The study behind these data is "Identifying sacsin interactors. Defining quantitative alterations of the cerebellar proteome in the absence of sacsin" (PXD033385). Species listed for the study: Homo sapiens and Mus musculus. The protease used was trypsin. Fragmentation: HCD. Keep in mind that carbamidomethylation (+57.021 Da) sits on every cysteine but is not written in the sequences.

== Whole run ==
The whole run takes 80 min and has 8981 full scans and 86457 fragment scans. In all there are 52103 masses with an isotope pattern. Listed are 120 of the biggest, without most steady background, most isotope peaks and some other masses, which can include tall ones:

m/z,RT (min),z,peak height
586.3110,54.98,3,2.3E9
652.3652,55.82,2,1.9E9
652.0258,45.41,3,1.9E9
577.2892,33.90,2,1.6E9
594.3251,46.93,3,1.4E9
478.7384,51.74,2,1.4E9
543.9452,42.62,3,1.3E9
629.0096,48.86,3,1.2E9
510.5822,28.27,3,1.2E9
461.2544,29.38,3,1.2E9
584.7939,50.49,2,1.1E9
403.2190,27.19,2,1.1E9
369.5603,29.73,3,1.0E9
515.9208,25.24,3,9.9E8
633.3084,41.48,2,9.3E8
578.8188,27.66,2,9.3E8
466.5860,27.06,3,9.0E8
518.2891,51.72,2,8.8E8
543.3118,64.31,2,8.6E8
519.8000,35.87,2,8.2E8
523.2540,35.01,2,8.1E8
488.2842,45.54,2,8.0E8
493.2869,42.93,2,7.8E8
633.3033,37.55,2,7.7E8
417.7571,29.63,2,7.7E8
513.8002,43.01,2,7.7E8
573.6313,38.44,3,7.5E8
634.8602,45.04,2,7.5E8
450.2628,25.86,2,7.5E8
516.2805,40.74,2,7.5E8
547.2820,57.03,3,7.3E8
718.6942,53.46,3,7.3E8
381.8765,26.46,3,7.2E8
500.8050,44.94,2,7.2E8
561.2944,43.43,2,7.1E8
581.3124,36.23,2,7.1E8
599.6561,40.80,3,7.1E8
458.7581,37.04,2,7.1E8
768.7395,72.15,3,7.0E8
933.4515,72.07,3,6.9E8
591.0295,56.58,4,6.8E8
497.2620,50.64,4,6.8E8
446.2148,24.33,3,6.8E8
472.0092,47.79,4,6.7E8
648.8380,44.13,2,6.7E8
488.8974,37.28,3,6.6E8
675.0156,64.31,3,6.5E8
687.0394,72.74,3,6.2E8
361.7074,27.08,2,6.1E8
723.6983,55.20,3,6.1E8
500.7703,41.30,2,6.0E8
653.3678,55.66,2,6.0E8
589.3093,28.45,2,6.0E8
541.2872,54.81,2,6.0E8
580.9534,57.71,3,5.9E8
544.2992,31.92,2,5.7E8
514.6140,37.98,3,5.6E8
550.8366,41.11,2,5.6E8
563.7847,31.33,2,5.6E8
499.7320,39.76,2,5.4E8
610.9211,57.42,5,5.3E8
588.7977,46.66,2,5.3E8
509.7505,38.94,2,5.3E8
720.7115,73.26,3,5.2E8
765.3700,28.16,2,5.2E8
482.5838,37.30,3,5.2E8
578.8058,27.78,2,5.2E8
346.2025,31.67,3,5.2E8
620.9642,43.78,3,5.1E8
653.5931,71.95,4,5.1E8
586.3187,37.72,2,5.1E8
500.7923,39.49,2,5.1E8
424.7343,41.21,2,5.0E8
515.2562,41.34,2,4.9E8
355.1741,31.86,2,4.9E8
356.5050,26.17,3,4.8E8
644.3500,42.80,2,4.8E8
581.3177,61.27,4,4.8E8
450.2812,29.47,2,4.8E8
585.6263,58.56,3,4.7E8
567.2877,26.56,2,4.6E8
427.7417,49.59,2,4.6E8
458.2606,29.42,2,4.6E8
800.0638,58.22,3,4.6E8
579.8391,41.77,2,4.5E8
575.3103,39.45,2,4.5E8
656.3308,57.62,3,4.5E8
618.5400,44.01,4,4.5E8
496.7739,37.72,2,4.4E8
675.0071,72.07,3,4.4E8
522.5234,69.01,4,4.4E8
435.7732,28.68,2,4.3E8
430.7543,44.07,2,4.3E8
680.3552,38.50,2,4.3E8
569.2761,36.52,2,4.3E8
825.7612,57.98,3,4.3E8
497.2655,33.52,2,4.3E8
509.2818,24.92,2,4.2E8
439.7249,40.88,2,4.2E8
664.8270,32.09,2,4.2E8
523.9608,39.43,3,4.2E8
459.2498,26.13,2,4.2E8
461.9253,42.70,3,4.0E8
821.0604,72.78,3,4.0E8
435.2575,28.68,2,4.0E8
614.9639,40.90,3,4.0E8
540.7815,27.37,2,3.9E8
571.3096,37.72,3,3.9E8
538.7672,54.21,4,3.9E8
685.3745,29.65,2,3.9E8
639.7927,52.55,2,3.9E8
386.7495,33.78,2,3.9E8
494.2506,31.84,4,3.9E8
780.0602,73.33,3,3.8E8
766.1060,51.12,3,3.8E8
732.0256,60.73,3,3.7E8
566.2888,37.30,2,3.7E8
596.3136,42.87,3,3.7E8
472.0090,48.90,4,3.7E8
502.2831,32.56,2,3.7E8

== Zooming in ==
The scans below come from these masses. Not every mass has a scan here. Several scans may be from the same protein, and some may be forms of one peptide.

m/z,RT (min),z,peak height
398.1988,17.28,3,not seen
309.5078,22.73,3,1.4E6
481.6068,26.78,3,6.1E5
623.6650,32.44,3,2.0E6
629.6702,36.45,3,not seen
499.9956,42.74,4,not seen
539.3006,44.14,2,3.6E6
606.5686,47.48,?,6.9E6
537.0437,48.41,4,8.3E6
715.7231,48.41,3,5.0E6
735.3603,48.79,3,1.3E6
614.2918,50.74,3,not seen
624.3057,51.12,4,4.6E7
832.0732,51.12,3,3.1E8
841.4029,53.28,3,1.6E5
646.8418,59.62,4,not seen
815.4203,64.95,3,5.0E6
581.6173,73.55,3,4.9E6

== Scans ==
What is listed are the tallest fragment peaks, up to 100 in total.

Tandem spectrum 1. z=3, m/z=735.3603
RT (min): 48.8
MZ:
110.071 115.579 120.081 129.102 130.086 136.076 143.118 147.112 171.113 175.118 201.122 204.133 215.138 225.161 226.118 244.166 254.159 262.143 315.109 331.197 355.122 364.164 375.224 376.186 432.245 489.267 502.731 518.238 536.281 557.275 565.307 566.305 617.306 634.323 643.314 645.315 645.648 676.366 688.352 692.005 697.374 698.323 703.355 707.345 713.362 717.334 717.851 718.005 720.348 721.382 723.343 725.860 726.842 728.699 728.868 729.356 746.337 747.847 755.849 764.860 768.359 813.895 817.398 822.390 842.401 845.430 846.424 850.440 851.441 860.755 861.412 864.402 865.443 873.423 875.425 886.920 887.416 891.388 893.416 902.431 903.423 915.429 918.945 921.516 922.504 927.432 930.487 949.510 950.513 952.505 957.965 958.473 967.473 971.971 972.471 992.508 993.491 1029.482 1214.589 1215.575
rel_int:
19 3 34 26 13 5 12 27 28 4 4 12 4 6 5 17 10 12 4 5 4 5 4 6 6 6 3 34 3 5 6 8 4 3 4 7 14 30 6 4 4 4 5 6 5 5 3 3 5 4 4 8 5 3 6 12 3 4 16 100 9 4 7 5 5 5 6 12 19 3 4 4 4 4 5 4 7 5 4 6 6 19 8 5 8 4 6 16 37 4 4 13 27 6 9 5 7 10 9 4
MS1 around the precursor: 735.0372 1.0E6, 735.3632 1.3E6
Fragment ions:
120.081	Imm-F
129.102	y1-H2O
130.086	y1-NH3
147.112	y1
262.143	y2
375.224	y3
432.245	y4
676.366	y6
707.345	b12++
729.356	parent-H2O+++
755.849	b13-H2O++
764.860	b13++
886.920	b15++
887.416	b15++ isotope
902.431	y8-H2O
915.429	b16++
971.971	b17++
972.471	b17++ isotope
1029.482	b18++
Matches:
1. QRGREGPVQFEEDPFGLDK | 90%
From: SNW domain-containing protein 1 (Snw1, Q9CSN1)

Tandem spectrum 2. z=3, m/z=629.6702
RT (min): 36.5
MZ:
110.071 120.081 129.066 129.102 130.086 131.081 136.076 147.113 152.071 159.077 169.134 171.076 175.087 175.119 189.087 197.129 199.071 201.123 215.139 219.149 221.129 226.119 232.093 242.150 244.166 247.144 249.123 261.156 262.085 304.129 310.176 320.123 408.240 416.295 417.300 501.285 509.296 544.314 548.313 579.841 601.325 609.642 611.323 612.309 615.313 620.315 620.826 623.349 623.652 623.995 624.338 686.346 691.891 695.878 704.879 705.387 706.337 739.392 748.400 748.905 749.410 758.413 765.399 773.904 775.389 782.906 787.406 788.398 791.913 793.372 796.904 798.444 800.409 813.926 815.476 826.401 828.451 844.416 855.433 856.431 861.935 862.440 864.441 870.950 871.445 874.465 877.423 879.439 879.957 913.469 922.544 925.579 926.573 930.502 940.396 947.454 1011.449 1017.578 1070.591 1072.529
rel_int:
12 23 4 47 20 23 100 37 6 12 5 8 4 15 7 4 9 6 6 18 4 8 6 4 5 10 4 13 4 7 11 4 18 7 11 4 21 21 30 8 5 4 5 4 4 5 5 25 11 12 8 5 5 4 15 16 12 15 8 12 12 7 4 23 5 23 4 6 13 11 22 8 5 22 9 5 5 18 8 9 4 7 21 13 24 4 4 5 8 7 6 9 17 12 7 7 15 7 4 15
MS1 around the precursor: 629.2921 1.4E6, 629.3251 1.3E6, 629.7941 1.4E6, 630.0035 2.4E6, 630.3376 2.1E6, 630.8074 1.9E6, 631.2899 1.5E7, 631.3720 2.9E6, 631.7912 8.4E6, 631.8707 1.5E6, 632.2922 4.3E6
Fragment ions:
129.102	y1-H2O
130.086	y1-NH3
131.081	y2++
147.113	y1
261.156	y2
408.240	y7++
548.313	y15+++
601.325	y11++
615.313	b5
623.995	parent-NH3+++
686.346	b6
749.410	b14++
798.444	y7-NH3
813.926	b15++
815.476	y7
826.401	b8-H2O
844.416	b8
861.935	b16-H2O++
862.440	b16-NH3++
870.950	b16++
871.445	b16++ isotope
913.469	y8-NH3
930.502	y8
1072.529	b10
Matches:
1. EDTRLATGLDGVRIENK | 99%
From: Opioid binding protein/cell adhesion molecule-like (Opcml, G5E8G3)

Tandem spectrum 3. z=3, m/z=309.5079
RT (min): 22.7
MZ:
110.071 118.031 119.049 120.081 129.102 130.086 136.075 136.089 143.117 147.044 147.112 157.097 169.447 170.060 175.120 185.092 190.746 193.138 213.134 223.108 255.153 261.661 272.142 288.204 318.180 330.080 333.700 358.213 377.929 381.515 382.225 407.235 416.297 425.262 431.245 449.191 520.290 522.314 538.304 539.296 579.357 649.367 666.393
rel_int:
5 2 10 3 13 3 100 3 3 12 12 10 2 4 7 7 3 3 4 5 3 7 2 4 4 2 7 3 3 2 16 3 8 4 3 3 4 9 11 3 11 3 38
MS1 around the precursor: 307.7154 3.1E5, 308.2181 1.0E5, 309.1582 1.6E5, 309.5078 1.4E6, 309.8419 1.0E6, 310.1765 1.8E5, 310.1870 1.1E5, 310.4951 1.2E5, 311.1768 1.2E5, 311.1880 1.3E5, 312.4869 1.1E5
Fragment ions:
129.102	y1-H2O
130.086	y1-NH3
136.075	Imm-Y
147.112	y1
157.097	int PS-CO
185.092	int PS
255.153	y6+++
333.700	y5++
382.225	y6++
416.297	y3
520.290	int SYIR
579.357	y4
649.367	y5-NH3
666.393	y5
Matches:
1. YPSYIRK | 99%
From: Serine hydrolase BPHL (Bphl, Q8R164)

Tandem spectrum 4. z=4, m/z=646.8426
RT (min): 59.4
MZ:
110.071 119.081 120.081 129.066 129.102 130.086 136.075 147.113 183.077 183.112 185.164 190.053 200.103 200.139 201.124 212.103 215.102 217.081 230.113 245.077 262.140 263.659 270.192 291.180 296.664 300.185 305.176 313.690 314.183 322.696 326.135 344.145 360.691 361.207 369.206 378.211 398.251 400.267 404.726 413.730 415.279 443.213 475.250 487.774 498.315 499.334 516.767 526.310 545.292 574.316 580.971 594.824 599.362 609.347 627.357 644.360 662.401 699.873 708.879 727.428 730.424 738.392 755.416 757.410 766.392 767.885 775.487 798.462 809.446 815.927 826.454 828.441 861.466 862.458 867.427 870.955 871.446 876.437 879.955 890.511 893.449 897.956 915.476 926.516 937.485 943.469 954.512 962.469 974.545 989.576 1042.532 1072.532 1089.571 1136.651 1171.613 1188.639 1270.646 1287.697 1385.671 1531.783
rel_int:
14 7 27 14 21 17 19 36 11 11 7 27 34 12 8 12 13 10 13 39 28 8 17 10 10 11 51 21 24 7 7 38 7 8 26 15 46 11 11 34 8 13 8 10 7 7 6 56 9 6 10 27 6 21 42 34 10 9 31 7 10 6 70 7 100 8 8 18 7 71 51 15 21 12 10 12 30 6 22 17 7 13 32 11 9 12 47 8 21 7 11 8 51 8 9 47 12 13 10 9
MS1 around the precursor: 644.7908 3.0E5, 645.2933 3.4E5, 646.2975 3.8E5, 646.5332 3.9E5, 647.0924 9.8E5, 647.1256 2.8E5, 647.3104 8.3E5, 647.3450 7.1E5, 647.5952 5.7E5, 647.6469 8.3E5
Fragment ions:
129.102	y1-H2O
130.086	y1-NH3
147.113	y1
200.103	int QA
212.103	int QT-H2O
215.102	int VD
217.081	int DE-CO
230.113	int QT
245.077	int DE
262.140	y2
263.659	b4++
270.192	b2
305.176	b5-H2O++
314.183	b5++
326.135	int VDE-H2O
344.145	int VDE
361.207	y3
369.206	b6-H2O++
378.211	b6++
398.251	b3
404.726	b7-H2O++
413.730	b7++
443.213	int VDEV
475.250	y4
487.774	y8++
498.315	a4
526.310	b4
545.292	y9++
574.316	y5
594.824	y10++
599.362	a5
609.347	b5-H2O
627.357	b5
644.360	y11++
699.873	y12-H2O++
708.879	y12++
730.424	y6
738.392	b6-NH3
755.416	b6
766.392	y13++
798.462	a7
815.927	y14++
826.454	b7
861.466	y7
862.458	b15++
870.955	y15-H2O++
871.446	y15-NH3++
879.955	y15++
915.476	y16++
926.516	a8
937.485	b8-NH3
954.512	b8
974.545	y8
1089.571	y9
1171.613	y10-NH3
1188.639	y10
1531.783	y13
Matches:
1. RLQQTQAQVDEVVDIMRVNVDK | 99%
From: Vesicle-associated membrane protein 2 (Vamp2, P63044)

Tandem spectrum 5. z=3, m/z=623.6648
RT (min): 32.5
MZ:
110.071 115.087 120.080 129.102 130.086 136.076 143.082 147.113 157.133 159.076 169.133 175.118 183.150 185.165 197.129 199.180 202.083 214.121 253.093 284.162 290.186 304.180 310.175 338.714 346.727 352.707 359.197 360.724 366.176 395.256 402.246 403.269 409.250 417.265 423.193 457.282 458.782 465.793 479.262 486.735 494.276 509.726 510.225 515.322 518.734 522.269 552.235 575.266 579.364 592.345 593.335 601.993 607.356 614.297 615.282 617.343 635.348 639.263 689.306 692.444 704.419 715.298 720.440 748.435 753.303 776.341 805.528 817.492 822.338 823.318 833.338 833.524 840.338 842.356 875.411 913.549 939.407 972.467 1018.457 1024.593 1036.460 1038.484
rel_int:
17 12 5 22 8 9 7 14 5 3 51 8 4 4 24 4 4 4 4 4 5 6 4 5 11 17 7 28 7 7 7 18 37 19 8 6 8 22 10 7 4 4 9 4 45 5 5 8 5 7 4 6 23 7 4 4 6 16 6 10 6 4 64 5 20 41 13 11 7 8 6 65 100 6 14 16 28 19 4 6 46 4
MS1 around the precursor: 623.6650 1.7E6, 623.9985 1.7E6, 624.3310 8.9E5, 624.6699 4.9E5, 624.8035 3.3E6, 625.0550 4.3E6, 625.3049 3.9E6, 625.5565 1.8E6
Fragment ions:
110.071	Imm-H
129.102	y1-H2O
130.086	y1-NH3
147.113	y1
169.133	int PV-CO
197.129	int PV
202.083	int SN
253.093	int DH
284.162	int PVS
304.180	b5++
360.724	b6++
366.176	int DHL
417.265	b7++
423.193	y3
457.282	b8-NH3++
465.793	b8++
479.262	int DHLL
486.735	y9-CH4SO++
494.276	b4
509.726	y9-H2O++
510.225	y9-NH3++
515.322	b9++
518.734	y9++
552.235	y4
575.266	y5-CH4SO
579.364	a5
607.356	b5
639.263	y5
689.306	y6-CH4SO
692.444	a6
720.440	b6
753.303	y6
776.341	y7-CH4SO
805.528	a7
822.338	y7-H2O
823.318	y7-NH3
833.524	b7
840.338	y7
875.411	y8-CH4SO
913.549	b8-NH3
939.407	y8
972.467	y9-CH4SO
1018.457	y9-H2O
1036.460	y9
Matches:
1. LKDHLLIPVSNSEM(ox)EK | 99%
From: N(G),N(G)-dimethylarginine dimethylaminohydrolase 1 (Ddah1, Q9CWS0)

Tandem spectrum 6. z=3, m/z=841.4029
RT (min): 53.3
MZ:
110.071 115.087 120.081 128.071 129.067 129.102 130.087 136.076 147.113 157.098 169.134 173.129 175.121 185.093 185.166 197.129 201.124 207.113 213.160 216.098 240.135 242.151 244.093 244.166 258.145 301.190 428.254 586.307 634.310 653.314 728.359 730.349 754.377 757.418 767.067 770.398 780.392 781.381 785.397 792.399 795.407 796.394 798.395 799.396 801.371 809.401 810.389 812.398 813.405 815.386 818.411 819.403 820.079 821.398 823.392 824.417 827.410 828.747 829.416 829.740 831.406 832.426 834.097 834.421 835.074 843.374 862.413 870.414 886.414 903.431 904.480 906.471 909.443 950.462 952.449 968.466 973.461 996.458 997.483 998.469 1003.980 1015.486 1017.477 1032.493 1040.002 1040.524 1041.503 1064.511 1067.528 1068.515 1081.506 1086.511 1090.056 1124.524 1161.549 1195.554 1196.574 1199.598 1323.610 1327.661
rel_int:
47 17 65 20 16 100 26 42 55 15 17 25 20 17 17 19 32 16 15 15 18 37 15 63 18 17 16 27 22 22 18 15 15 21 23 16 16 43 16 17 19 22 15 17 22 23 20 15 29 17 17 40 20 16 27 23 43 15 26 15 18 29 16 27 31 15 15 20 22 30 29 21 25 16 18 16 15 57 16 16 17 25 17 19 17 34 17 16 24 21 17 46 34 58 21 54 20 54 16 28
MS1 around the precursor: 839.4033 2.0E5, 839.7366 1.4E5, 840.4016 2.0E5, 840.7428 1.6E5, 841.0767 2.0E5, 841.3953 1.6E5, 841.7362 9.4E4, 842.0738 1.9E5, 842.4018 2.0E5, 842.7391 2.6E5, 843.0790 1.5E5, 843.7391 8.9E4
Fragment ions:
120.081	Imm-F
129.102	y1-H2O
130.087	y1-NH3
147.113	y1
173.129	a2
201.124	b2
216.098	int GAS
634.310	y6
653.314	y13-H2O++
728.359	b14++
754.377	y15++
781.381	y7
798.395	b16-H2O++
829.416	b7
862.413	b17-H2O++
909.443	y8
996.458	y9
1015.486	b9
1068.515	b10-H2O
1086.511	b10
1124.524	y11
1161.549	y22++
1195.554	y12
1199.598	b11
1323.610	y13
1327.661	b12
Matches:
1. LSELDDRADALQAGASQFETS(fo)AAK | 60%
2. LSELDDRADALQAGASQFET(fo)SAAK | 30%
From: Vesicle-associated membrane protein 2 (Vamp2, P63044) (or a close relative)

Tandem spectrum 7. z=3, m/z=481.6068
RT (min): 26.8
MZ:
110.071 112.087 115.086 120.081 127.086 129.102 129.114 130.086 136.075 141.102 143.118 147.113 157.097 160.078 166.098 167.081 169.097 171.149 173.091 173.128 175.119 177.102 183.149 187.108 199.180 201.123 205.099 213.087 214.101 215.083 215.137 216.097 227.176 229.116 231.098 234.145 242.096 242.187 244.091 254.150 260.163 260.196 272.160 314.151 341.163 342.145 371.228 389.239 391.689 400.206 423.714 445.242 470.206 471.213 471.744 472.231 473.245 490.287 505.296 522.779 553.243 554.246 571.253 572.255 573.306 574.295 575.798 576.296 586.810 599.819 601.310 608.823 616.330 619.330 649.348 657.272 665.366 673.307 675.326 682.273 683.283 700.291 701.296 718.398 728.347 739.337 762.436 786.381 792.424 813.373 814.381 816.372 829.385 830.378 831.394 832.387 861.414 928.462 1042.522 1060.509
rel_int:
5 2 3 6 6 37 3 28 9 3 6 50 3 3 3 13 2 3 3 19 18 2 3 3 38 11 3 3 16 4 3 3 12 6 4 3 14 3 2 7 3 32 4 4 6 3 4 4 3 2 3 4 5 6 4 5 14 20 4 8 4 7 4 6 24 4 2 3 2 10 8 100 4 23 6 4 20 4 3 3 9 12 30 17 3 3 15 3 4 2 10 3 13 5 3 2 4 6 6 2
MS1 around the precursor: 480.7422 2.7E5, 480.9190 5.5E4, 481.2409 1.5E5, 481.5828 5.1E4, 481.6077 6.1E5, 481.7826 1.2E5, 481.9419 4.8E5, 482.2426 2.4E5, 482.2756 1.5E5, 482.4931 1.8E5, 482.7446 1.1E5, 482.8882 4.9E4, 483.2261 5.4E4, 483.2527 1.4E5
Fragment ions:
112.087	Imm-R-NH3
129.114	Imm-R
175.119	y1
199.180	a2
227.176	b2
254.150	int ATV-H2O
272.160	int ATV
371.228	int ATVV
423.714	y7++
473.245	y8++
522.779	y9++
573.306	y10++
599.819	y11-H2O++
608.823	y11++
665.366	y12++
829.385	y7-NH3
928.462	y8-NH3
Matches:
1. LLATVVSGQRQDR | 99%
From: Gag-Pol polyprotein (A0A240FAT1)

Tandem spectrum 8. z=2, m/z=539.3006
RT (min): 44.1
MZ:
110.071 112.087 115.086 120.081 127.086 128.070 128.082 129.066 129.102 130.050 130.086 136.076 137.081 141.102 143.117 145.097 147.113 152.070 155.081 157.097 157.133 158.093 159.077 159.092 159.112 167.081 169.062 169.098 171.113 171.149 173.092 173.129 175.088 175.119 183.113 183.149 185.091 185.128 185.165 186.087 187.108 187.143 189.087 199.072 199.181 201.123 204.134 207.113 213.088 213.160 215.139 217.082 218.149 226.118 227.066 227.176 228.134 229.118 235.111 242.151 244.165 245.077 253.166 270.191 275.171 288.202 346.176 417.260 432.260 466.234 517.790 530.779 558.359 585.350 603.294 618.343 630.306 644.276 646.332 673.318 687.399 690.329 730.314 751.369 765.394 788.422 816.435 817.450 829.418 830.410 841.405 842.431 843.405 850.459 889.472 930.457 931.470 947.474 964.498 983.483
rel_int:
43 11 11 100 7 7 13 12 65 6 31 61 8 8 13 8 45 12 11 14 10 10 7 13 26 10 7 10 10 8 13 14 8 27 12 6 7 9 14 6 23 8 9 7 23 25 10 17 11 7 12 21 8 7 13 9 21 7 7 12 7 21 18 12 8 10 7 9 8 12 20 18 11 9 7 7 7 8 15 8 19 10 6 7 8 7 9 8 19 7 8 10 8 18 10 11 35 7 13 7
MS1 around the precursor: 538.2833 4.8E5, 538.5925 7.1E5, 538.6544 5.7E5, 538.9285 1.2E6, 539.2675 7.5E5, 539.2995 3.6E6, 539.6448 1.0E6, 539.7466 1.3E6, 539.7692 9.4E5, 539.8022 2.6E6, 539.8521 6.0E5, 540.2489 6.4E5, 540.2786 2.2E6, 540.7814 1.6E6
Fragment ions:
129.102	y1-H2O
130.086	y1-NH3
136.076	Imm-Y
137.081	Imm-Y isotope
147.113	y1
187.108	y2-NH3
204.134	y2
228.134	b2
242.151	int GLA
530.779	parent-NH3++
558.359	y6
673.318	b6-NH3
687.399	y7
850.459	y8
947.474	y9-NH3
964.498	y9
Matches:
1. LNYEGLAIGK | 75%
2. LNYLDQIAK | 25%
From: Protein angel homolog 2 (Angel2, Q8K1C0), if the peptide is right

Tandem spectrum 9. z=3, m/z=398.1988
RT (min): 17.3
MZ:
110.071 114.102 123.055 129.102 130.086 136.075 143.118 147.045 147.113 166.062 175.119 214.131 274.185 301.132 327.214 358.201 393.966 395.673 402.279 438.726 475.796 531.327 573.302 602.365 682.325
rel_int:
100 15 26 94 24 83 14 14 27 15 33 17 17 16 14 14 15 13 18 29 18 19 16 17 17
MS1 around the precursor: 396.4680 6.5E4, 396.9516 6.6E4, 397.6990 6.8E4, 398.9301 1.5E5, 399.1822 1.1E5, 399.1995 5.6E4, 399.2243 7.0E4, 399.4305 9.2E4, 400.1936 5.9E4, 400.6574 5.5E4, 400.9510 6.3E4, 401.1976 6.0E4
Fragment ions: -
Matches: none found

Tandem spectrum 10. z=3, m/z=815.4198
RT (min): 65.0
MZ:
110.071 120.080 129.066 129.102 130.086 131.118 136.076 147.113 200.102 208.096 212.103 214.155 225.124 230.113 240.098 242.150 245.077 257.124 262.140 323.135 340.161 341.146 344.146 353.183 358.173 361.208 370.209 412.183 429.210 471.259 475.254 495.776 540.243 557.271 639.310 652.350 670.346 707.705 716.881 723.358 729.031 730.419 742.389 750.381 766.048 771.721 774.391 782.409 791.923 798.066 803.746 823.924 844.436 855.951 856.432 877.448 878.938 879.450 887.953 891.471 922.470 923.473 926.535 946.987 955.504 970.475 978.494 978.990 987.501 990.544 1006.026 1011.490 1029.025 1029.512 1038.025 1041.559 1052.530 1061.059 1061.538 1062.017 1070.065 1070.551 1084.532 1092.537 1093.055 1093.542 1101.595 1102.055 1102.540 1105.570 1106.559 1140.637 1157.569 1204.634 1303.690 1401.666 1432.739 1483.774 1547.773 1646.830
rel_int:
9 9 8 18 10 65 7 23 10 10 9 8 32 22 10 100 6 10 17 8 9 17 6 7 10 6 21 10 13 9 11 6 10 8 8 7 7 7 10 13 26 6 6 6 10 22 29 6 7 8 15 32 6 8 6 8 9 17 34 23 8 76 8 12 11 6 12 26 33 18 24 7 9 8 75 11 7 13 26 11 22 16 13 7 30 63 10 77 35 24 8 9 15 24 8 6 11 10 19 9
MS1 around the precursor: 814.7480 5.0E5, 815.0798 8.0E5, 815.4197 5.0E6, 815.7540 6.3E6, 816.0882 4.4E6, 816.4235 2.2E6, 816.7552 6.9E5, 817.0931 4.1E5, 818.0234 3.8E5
Against scan 4, this peptide measures about 140.10 Da lighter. Shared peaks include scan 4's y1, y2, y3, y4 and y6.
Fragment ions:
129.102	y1-H2O
130.086	y1-NH3
147.113	y1
200.102	int QA
212.103	int QT-H2O
214.155	a2
225.124	b2-NH3
230.113	int QT
242.150	b2
245.077	int DE
257.124	int QQ
262.140	y2
340.161	int QQT-H2O
344.146	int VDE
353.183	b3-NH3
358.173	int QQT
361.208	y3
370.209	b3
429.210	int QTQA
471.259	b4
475.254	y4
495.776	y8++
652.350	y11++
670.346	b6
716.881	y12++
730.419	y6
742.389	y13-CH4SO++
774.391	y13++
791.923	y14-CH4SO++
823.924	y14++
855.951	y15-CH4SO++
877.448	y7
887.953	y15++
891.471	y16-CH4SO++
923.473	y16++
926.535	y8-CH4SO
955.504	y17-CH4SO++
978.494	y17-H2O++
978.990	y17-NH3++
987.501	y17++
990.544	y8
1006.026	y18-CH4SO++
1029.025	y18-H2O++
1029.512	y18-NH3++
1038.025	y18++
1093.055	y19-H2O++
1093.542	y19-NH3++
1102.055	y19++
1105.570	y9
1140.637	y10-CH4SO
1157.569	y20-NH3++
1204.634	y10
1432.739	y12
1483.774	y13-CH4SO
1547.773	y13
1646.830	y14
Matches:
1. LQQTQAQVDEVVDIM(ox)RVNVDK | 99%
From: Vesicle-associated membrane protein 2 (Vamp2, P63044)

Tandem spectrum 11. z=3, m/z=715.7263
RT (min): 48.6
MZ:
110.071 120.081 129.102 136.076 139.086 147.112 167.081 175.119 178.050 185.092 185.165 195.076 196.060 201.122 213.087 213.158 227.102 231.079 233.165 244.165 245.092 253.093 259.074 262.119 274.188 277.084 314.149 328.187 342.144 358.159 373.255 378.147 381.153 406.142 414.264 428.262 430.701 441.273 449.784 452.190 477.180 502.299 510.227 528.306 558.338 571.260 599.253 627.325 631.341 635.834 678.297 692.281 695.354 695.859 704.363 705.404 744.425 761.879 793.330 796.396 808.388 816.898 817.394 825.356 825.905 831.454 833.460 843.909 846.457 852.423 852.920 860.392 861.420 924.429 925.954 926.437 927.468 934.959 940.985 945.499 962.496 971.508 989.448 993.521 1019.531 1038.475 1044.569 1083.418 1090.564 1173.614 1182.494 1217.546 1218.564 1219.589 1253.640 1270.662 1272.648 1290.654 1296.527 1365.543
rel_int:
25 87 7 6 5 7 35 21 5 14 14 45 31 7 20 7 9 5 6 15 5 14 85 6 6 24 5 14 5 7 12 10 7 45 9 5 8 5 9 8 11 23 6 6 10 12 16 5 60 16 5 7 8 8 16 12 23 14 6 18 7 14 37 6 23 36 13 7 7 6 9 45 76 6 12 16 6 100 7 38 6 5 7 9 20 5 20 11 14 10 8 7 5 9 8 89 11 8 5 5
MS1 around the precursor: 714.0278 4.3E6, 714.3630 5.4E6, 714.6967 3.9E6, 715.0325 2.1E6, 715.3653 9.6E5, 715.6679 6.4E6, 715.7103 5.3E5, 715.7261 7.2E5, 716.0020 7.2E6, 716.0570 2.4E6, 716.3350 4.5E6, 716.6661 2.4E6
Fragment ions:
120.081	Imm-F
175.119	y1
233.165	a2
428.262	b7++
528.306	b9++
558.338	y5
695.354	y13++
695.859	y13++ isotope
705.404	y6
833.460	y7
962.496	y8
1019.531	y9
1090.564	y10
1219.589	y11
1272.648	y12-H2O
1290.654	y12
Matches:
1. FLRKPNVAEAGEQFAQLAR | 90%
From: 40-kDa huntingtin-associated protein (F8a1, Q00558)

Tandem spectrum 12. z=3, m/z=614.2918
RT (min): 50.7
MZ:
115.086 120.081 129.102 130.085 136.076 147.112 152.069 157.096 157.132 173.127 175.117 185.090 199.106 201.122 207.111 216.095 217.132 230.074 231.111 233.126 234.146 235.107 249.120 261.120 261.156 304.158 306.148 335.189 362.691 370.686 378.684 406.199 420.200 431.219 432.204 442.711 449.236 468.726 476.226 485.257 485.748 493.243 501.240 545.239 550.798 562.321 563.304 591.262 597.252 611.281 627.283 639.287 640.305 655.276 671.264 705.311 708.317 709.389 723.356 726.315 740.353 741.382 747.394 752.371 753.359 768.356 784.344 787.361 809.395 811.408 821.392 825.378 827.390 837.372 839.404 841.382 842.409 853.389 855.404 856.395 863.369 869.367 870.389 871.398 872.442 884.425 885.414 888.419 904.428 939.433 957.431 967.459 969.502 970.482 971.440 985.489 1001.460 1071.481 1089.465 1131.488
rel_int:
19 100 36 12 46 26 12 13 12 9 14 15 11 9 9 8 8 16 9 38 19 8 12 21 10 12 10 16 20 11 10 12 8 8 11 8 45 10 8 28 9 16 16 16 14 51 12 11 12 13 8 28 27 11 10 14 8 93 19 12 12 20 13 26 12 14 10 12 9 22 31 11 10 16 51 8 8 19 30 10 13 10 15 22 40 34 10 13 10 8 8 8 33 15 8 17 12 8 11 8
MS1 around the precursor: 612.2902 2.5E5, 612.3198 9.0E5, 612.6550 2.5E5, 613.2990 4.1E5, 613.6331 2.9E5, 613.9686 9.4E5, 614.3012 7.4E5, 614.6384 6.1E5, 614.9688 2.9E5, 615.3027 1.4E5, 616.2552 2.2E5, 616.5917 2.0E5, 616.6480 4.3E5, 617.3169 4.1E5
Fragment ions:
120.081	Imm-F
175.117	y1
406.199	y4
442.711	y8++
640.305	y6
705.311	b6-H2O
787.361	y7
842.409	a7
853.389	b7-NH3
870.389	b7
884.425	y8
939.433	b8-H2O
957.431	b8
971.440	y9
Matches:
1. LHTQDQFSPFSFSSGR | 90%
From: Methylcrotonoyl-CoA carboxylase subunit alpha, mitochondrial (Mccc1, Q99MR8)

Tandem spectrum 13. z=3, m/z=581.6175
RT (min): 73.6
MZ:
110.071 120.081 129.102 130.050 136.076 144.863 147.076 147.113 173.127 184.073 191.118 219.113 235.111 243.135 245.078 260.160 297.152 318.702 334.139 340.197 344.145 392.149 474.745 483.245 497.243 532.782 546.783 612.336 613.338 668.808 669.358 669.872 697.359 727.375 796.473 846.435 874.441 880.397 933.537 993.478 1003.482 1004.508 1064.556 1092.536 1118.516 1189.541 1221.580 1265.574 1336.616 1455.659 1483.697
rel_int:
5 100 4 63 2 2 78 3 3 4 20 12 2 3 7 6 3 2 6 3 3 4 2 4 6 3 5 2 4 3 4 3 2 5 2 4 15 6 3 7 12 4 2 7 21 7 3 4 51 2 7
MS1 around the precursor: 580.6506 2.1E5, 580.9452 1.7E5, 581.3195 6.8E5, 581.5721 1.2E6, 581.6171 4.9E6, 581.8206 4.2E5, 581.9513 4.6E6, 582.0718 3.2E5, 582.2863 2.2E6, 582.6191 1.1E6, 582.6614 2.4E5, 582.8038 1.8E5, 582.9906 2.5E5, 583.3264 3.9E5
Fragment ions:
120.081	Imm-F
130.050	y1-NH3
147.076	y1
191.118	a2
219.113	b2
243.135	y2-NH3
245.078	int DE
260.160	y2
334.139	b3
344.145	int VED
497.243	b8++
668.808	b11++
880.397	b7
993.478	b8
1064.556	a9
1092.536	b9
1221.580	b10
1336.616	b11
1483.697	b12
Matches:
1. FADEFNRLVEDFLQ | 99%
From: Serine hydrolase BPHL (Bphl, Q8R164)

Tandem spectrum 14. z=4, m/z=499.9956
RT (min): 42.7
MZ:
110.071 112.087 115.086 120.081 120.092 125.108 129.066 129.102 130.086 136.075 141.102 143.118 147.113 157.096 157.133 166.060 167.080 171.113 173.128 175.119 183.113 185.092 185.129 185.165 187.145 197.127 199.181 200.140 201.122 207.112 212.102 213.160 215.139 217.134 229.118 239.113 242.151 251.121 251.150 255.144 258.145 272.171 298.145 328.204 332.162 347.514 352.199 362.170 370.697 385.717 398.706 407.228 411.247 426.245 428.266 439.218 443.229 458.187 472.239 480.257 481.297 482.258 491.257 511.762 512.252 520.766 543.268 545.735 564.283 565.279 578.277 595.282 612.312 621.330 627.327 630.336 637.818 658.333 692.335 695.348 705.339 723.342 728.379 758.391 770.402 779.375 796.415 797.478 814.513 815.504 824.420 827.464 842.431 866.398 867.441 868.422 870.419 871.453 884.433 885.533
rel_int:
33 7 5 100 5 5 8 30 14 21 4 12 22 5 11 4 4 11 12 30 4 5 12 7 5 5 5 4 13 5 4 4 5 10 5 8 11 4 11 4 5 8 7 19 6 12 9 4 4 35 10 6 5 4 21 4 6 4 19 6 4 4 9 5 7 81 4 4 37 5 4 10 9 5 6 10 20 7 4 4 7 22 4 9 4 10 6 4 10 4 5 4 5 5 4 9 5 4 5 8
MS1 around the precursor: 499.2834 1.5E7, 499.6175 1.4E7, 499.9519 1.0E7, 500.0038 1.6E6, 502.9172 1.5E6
Compared with scan 12, the neutral mass is about 156.10 Da heavier. The peaks in common include scan 12's y1. Shifted by that mass, divided by the ion's charge: scan 12's y6 to 796.415 (y7 here), y8++ to 520.766 (y9++ here).
Fragment ions:
110.071	Imm-H
112.087	Imm-R-NH3
120.081	Imm-F
130.086	y3+++
157.096	int SP-CO
167.080	int SP-H2O
175.119	y1
185.092	int SP
239.113	int HT
251.150	b2
298.145	b5++
332.162	int FSP
347.514	y9+++
352.199	b3
362.170	b6++
398.706	y7++
472.239	y8++
480.257	b4
511.762	y9-H2O++
512.252	y9-NH3++
520.766	y9++
564.283	y10++
595.282	b5
637.818	y11++
695.348	a6
705.339	b6-H2O
723.342	b6
779.375	y7-NH3
796.415	y7
870.419	b7
Matches:
1. LHTQDQFSPFSFSSGRR | 99%
From: Methylcrotonoyl-CoA carboxylase subunit alpha, mitochondrial (Mccc1, Q99MR8)

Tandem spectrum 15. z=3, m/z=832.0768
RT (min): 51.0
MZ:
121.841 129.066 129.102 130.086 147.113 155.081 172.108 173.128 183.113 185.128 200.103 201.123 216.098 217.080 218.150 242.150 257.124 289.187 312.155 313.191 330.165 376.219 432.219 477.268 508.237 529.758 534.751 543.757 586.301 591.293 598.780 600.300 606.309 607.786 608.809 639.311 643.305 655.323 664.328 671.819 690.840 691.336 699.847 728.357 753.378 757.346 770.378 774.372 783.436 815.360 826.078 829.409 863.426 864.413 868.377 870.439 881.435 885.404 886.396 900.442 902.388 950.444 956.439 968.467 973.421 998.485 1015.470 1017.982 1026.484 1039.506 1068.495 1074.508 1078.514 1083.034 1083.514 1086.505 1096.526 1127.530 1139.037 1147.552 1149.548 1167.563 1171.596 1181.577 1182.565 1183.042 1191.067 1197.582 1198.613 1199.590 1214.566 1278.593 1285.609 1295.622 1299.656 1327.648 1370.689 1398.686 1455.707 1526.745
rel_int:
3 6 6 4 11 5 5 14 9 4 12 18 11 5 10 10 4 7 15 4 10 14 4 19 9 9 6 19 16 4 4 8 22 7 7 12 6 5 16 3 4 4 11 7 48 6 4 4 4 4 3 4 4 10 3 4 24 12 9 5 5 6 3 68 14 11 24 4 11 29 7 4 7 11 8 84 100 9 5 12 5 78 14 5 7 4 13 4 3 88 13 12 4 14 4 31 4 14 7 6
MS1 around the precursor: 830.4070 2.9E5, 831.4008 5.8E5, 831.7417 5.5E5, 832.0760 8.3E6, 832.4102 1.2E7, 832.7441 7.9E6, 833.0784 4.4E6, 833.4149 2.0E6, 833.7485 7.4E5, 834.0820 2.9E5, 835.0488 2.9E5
Fragment ions:
129.066	int AG
129.102	y1-H2O
130.086	y1-NH3
147.113	y1
172.108	int QA-CO
173.128	a2
183.113	b2-H2O
185.128	int AL
200.103	int QA
201.123	b2
216.098	int SQ
217.080	int SE
218.150	y2
242.150	int LQ
257.124	int QAG
289.187	y3
312.155	b3-H2O
330.165	b3
376.219	y4
432.219	y8-H2O++
477.268	y5
508.237	b9++
534.751	b10-H2O++
543.757	b10++
591.293	b11-H2O++
600.300	b11++
606.309	y6
639.311	y13-H2O++
655.323	b12-H2O++
664.328	b12++
690.840	b13-H2O++
691.336	b13-NH3++
699.847	b13++
728.357	b14++
753.378	y7
829.409	b7
863.426	y8-H2O
864.413	y8-NH3
881.435	y8
900.442	b8
968.467	y9
1015.470	b9
1026.484	y20++
1039.506	y10
1068.495	b10-H2O
1074.508	y21-NH3++
1078.514	y11-H2O
1083.034	y21++
1086.505	b10
1096.526	y11
1139.037	b22++
1147.552	y22++
1149.548	y12-H2O
1167.563	y12
1171.596	a11
1181.577	b11-H2O
1182.565	b11-NH3
1191.067	y23++
1199.590	b11
1278.593	y13-NH3
1295.622	y13
1299.656	a12
1327.648	b12
1370.689	a13
1398.686	b13
1455.707	b14
1526.745	b15
Matches:
1. LSELDDRADALQAGASQFETSAAK | 90%
From: Vesicle-associated membrane protein 2 (Vamp2, P63044) (or a close relative)

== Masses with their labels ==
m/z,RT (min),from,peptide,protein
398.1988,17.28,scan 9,unknown,-
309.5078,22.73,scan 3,YPSYIRK,Bphl
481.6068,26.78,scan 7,LLATVVSGQRQDR,Gag-Pol polyprotein (A0A240FAT1)
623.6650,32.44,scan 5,LKDHLLIPVSNSEM(ox)EK,Ddah1
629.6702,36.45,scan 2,EDTRLATGLDGVRIENK,Opcml
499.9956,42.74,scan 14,LHTQDQFSPFSFSSGRR,Mccc1
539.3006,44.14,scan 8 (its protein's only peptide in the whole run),LNYEGLAIGK (uncertain),"Angel2, if the peptide is right (rests on one peptide)"
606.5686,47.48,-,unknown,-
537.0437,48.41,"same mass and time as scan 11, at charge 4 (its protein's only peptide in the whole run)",FLRKPNVAEAGEQFAQLAR,F8a1 (rests on one peptide)
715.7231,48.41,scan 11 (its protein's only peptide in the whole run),FLRKPNVAEAGEQFAQLAR,F8a1 (rests on one peptide)
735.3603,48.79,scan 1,QRGREGPVQFEEDPFGLDK,Snw1
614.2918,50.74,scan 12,LHTQDQFSPFSFSSGR,Mccc1
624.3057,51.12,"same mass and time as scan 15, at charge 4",LSELDDRADALQAGASQFETSAAK,Vamp2 (or a close relative)
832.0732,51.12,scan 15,LSELDDRADALQAGASQFETSAAK,Vamp2 (or a close relative)
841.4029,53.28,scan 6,LSELDDRADALQAGASQFETS(fo)AAK (site uncertain),Vamp2 (or a close relative)
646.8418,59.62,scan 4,RLQQTQAQVDEVVDIMRVNVDK,Vamp2
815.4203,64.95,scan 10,LQQTQAQVDEVVDIM(ox)RVNVDK,Vamp2
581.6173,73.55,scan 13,FADEFNRLVEDFLQ,Bphl

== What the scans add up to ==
- Scans 3 and 13: 2 peptides of Serine hydrolase BPHL (Bphl, Q8R164). These scans cover residues 152-158 and 278-291 of its 291 residues.
- Scans 4, 6, 10 and 15: 3 peptides of Vesicle-associated membrane protein 2 (Vamp2, P63044). These scans cover residues 31-52 and 60-83 of its 116 residues. 1 of the peptides could also come from a close relative.
- Scans 12 and 14: 2 peptides of Methylcrotonoyl-CoA carboxylase subunit alpha, mitochondrial (Mccc1, Q99MR8). These scans cover residues 524-540 of its 717 residues.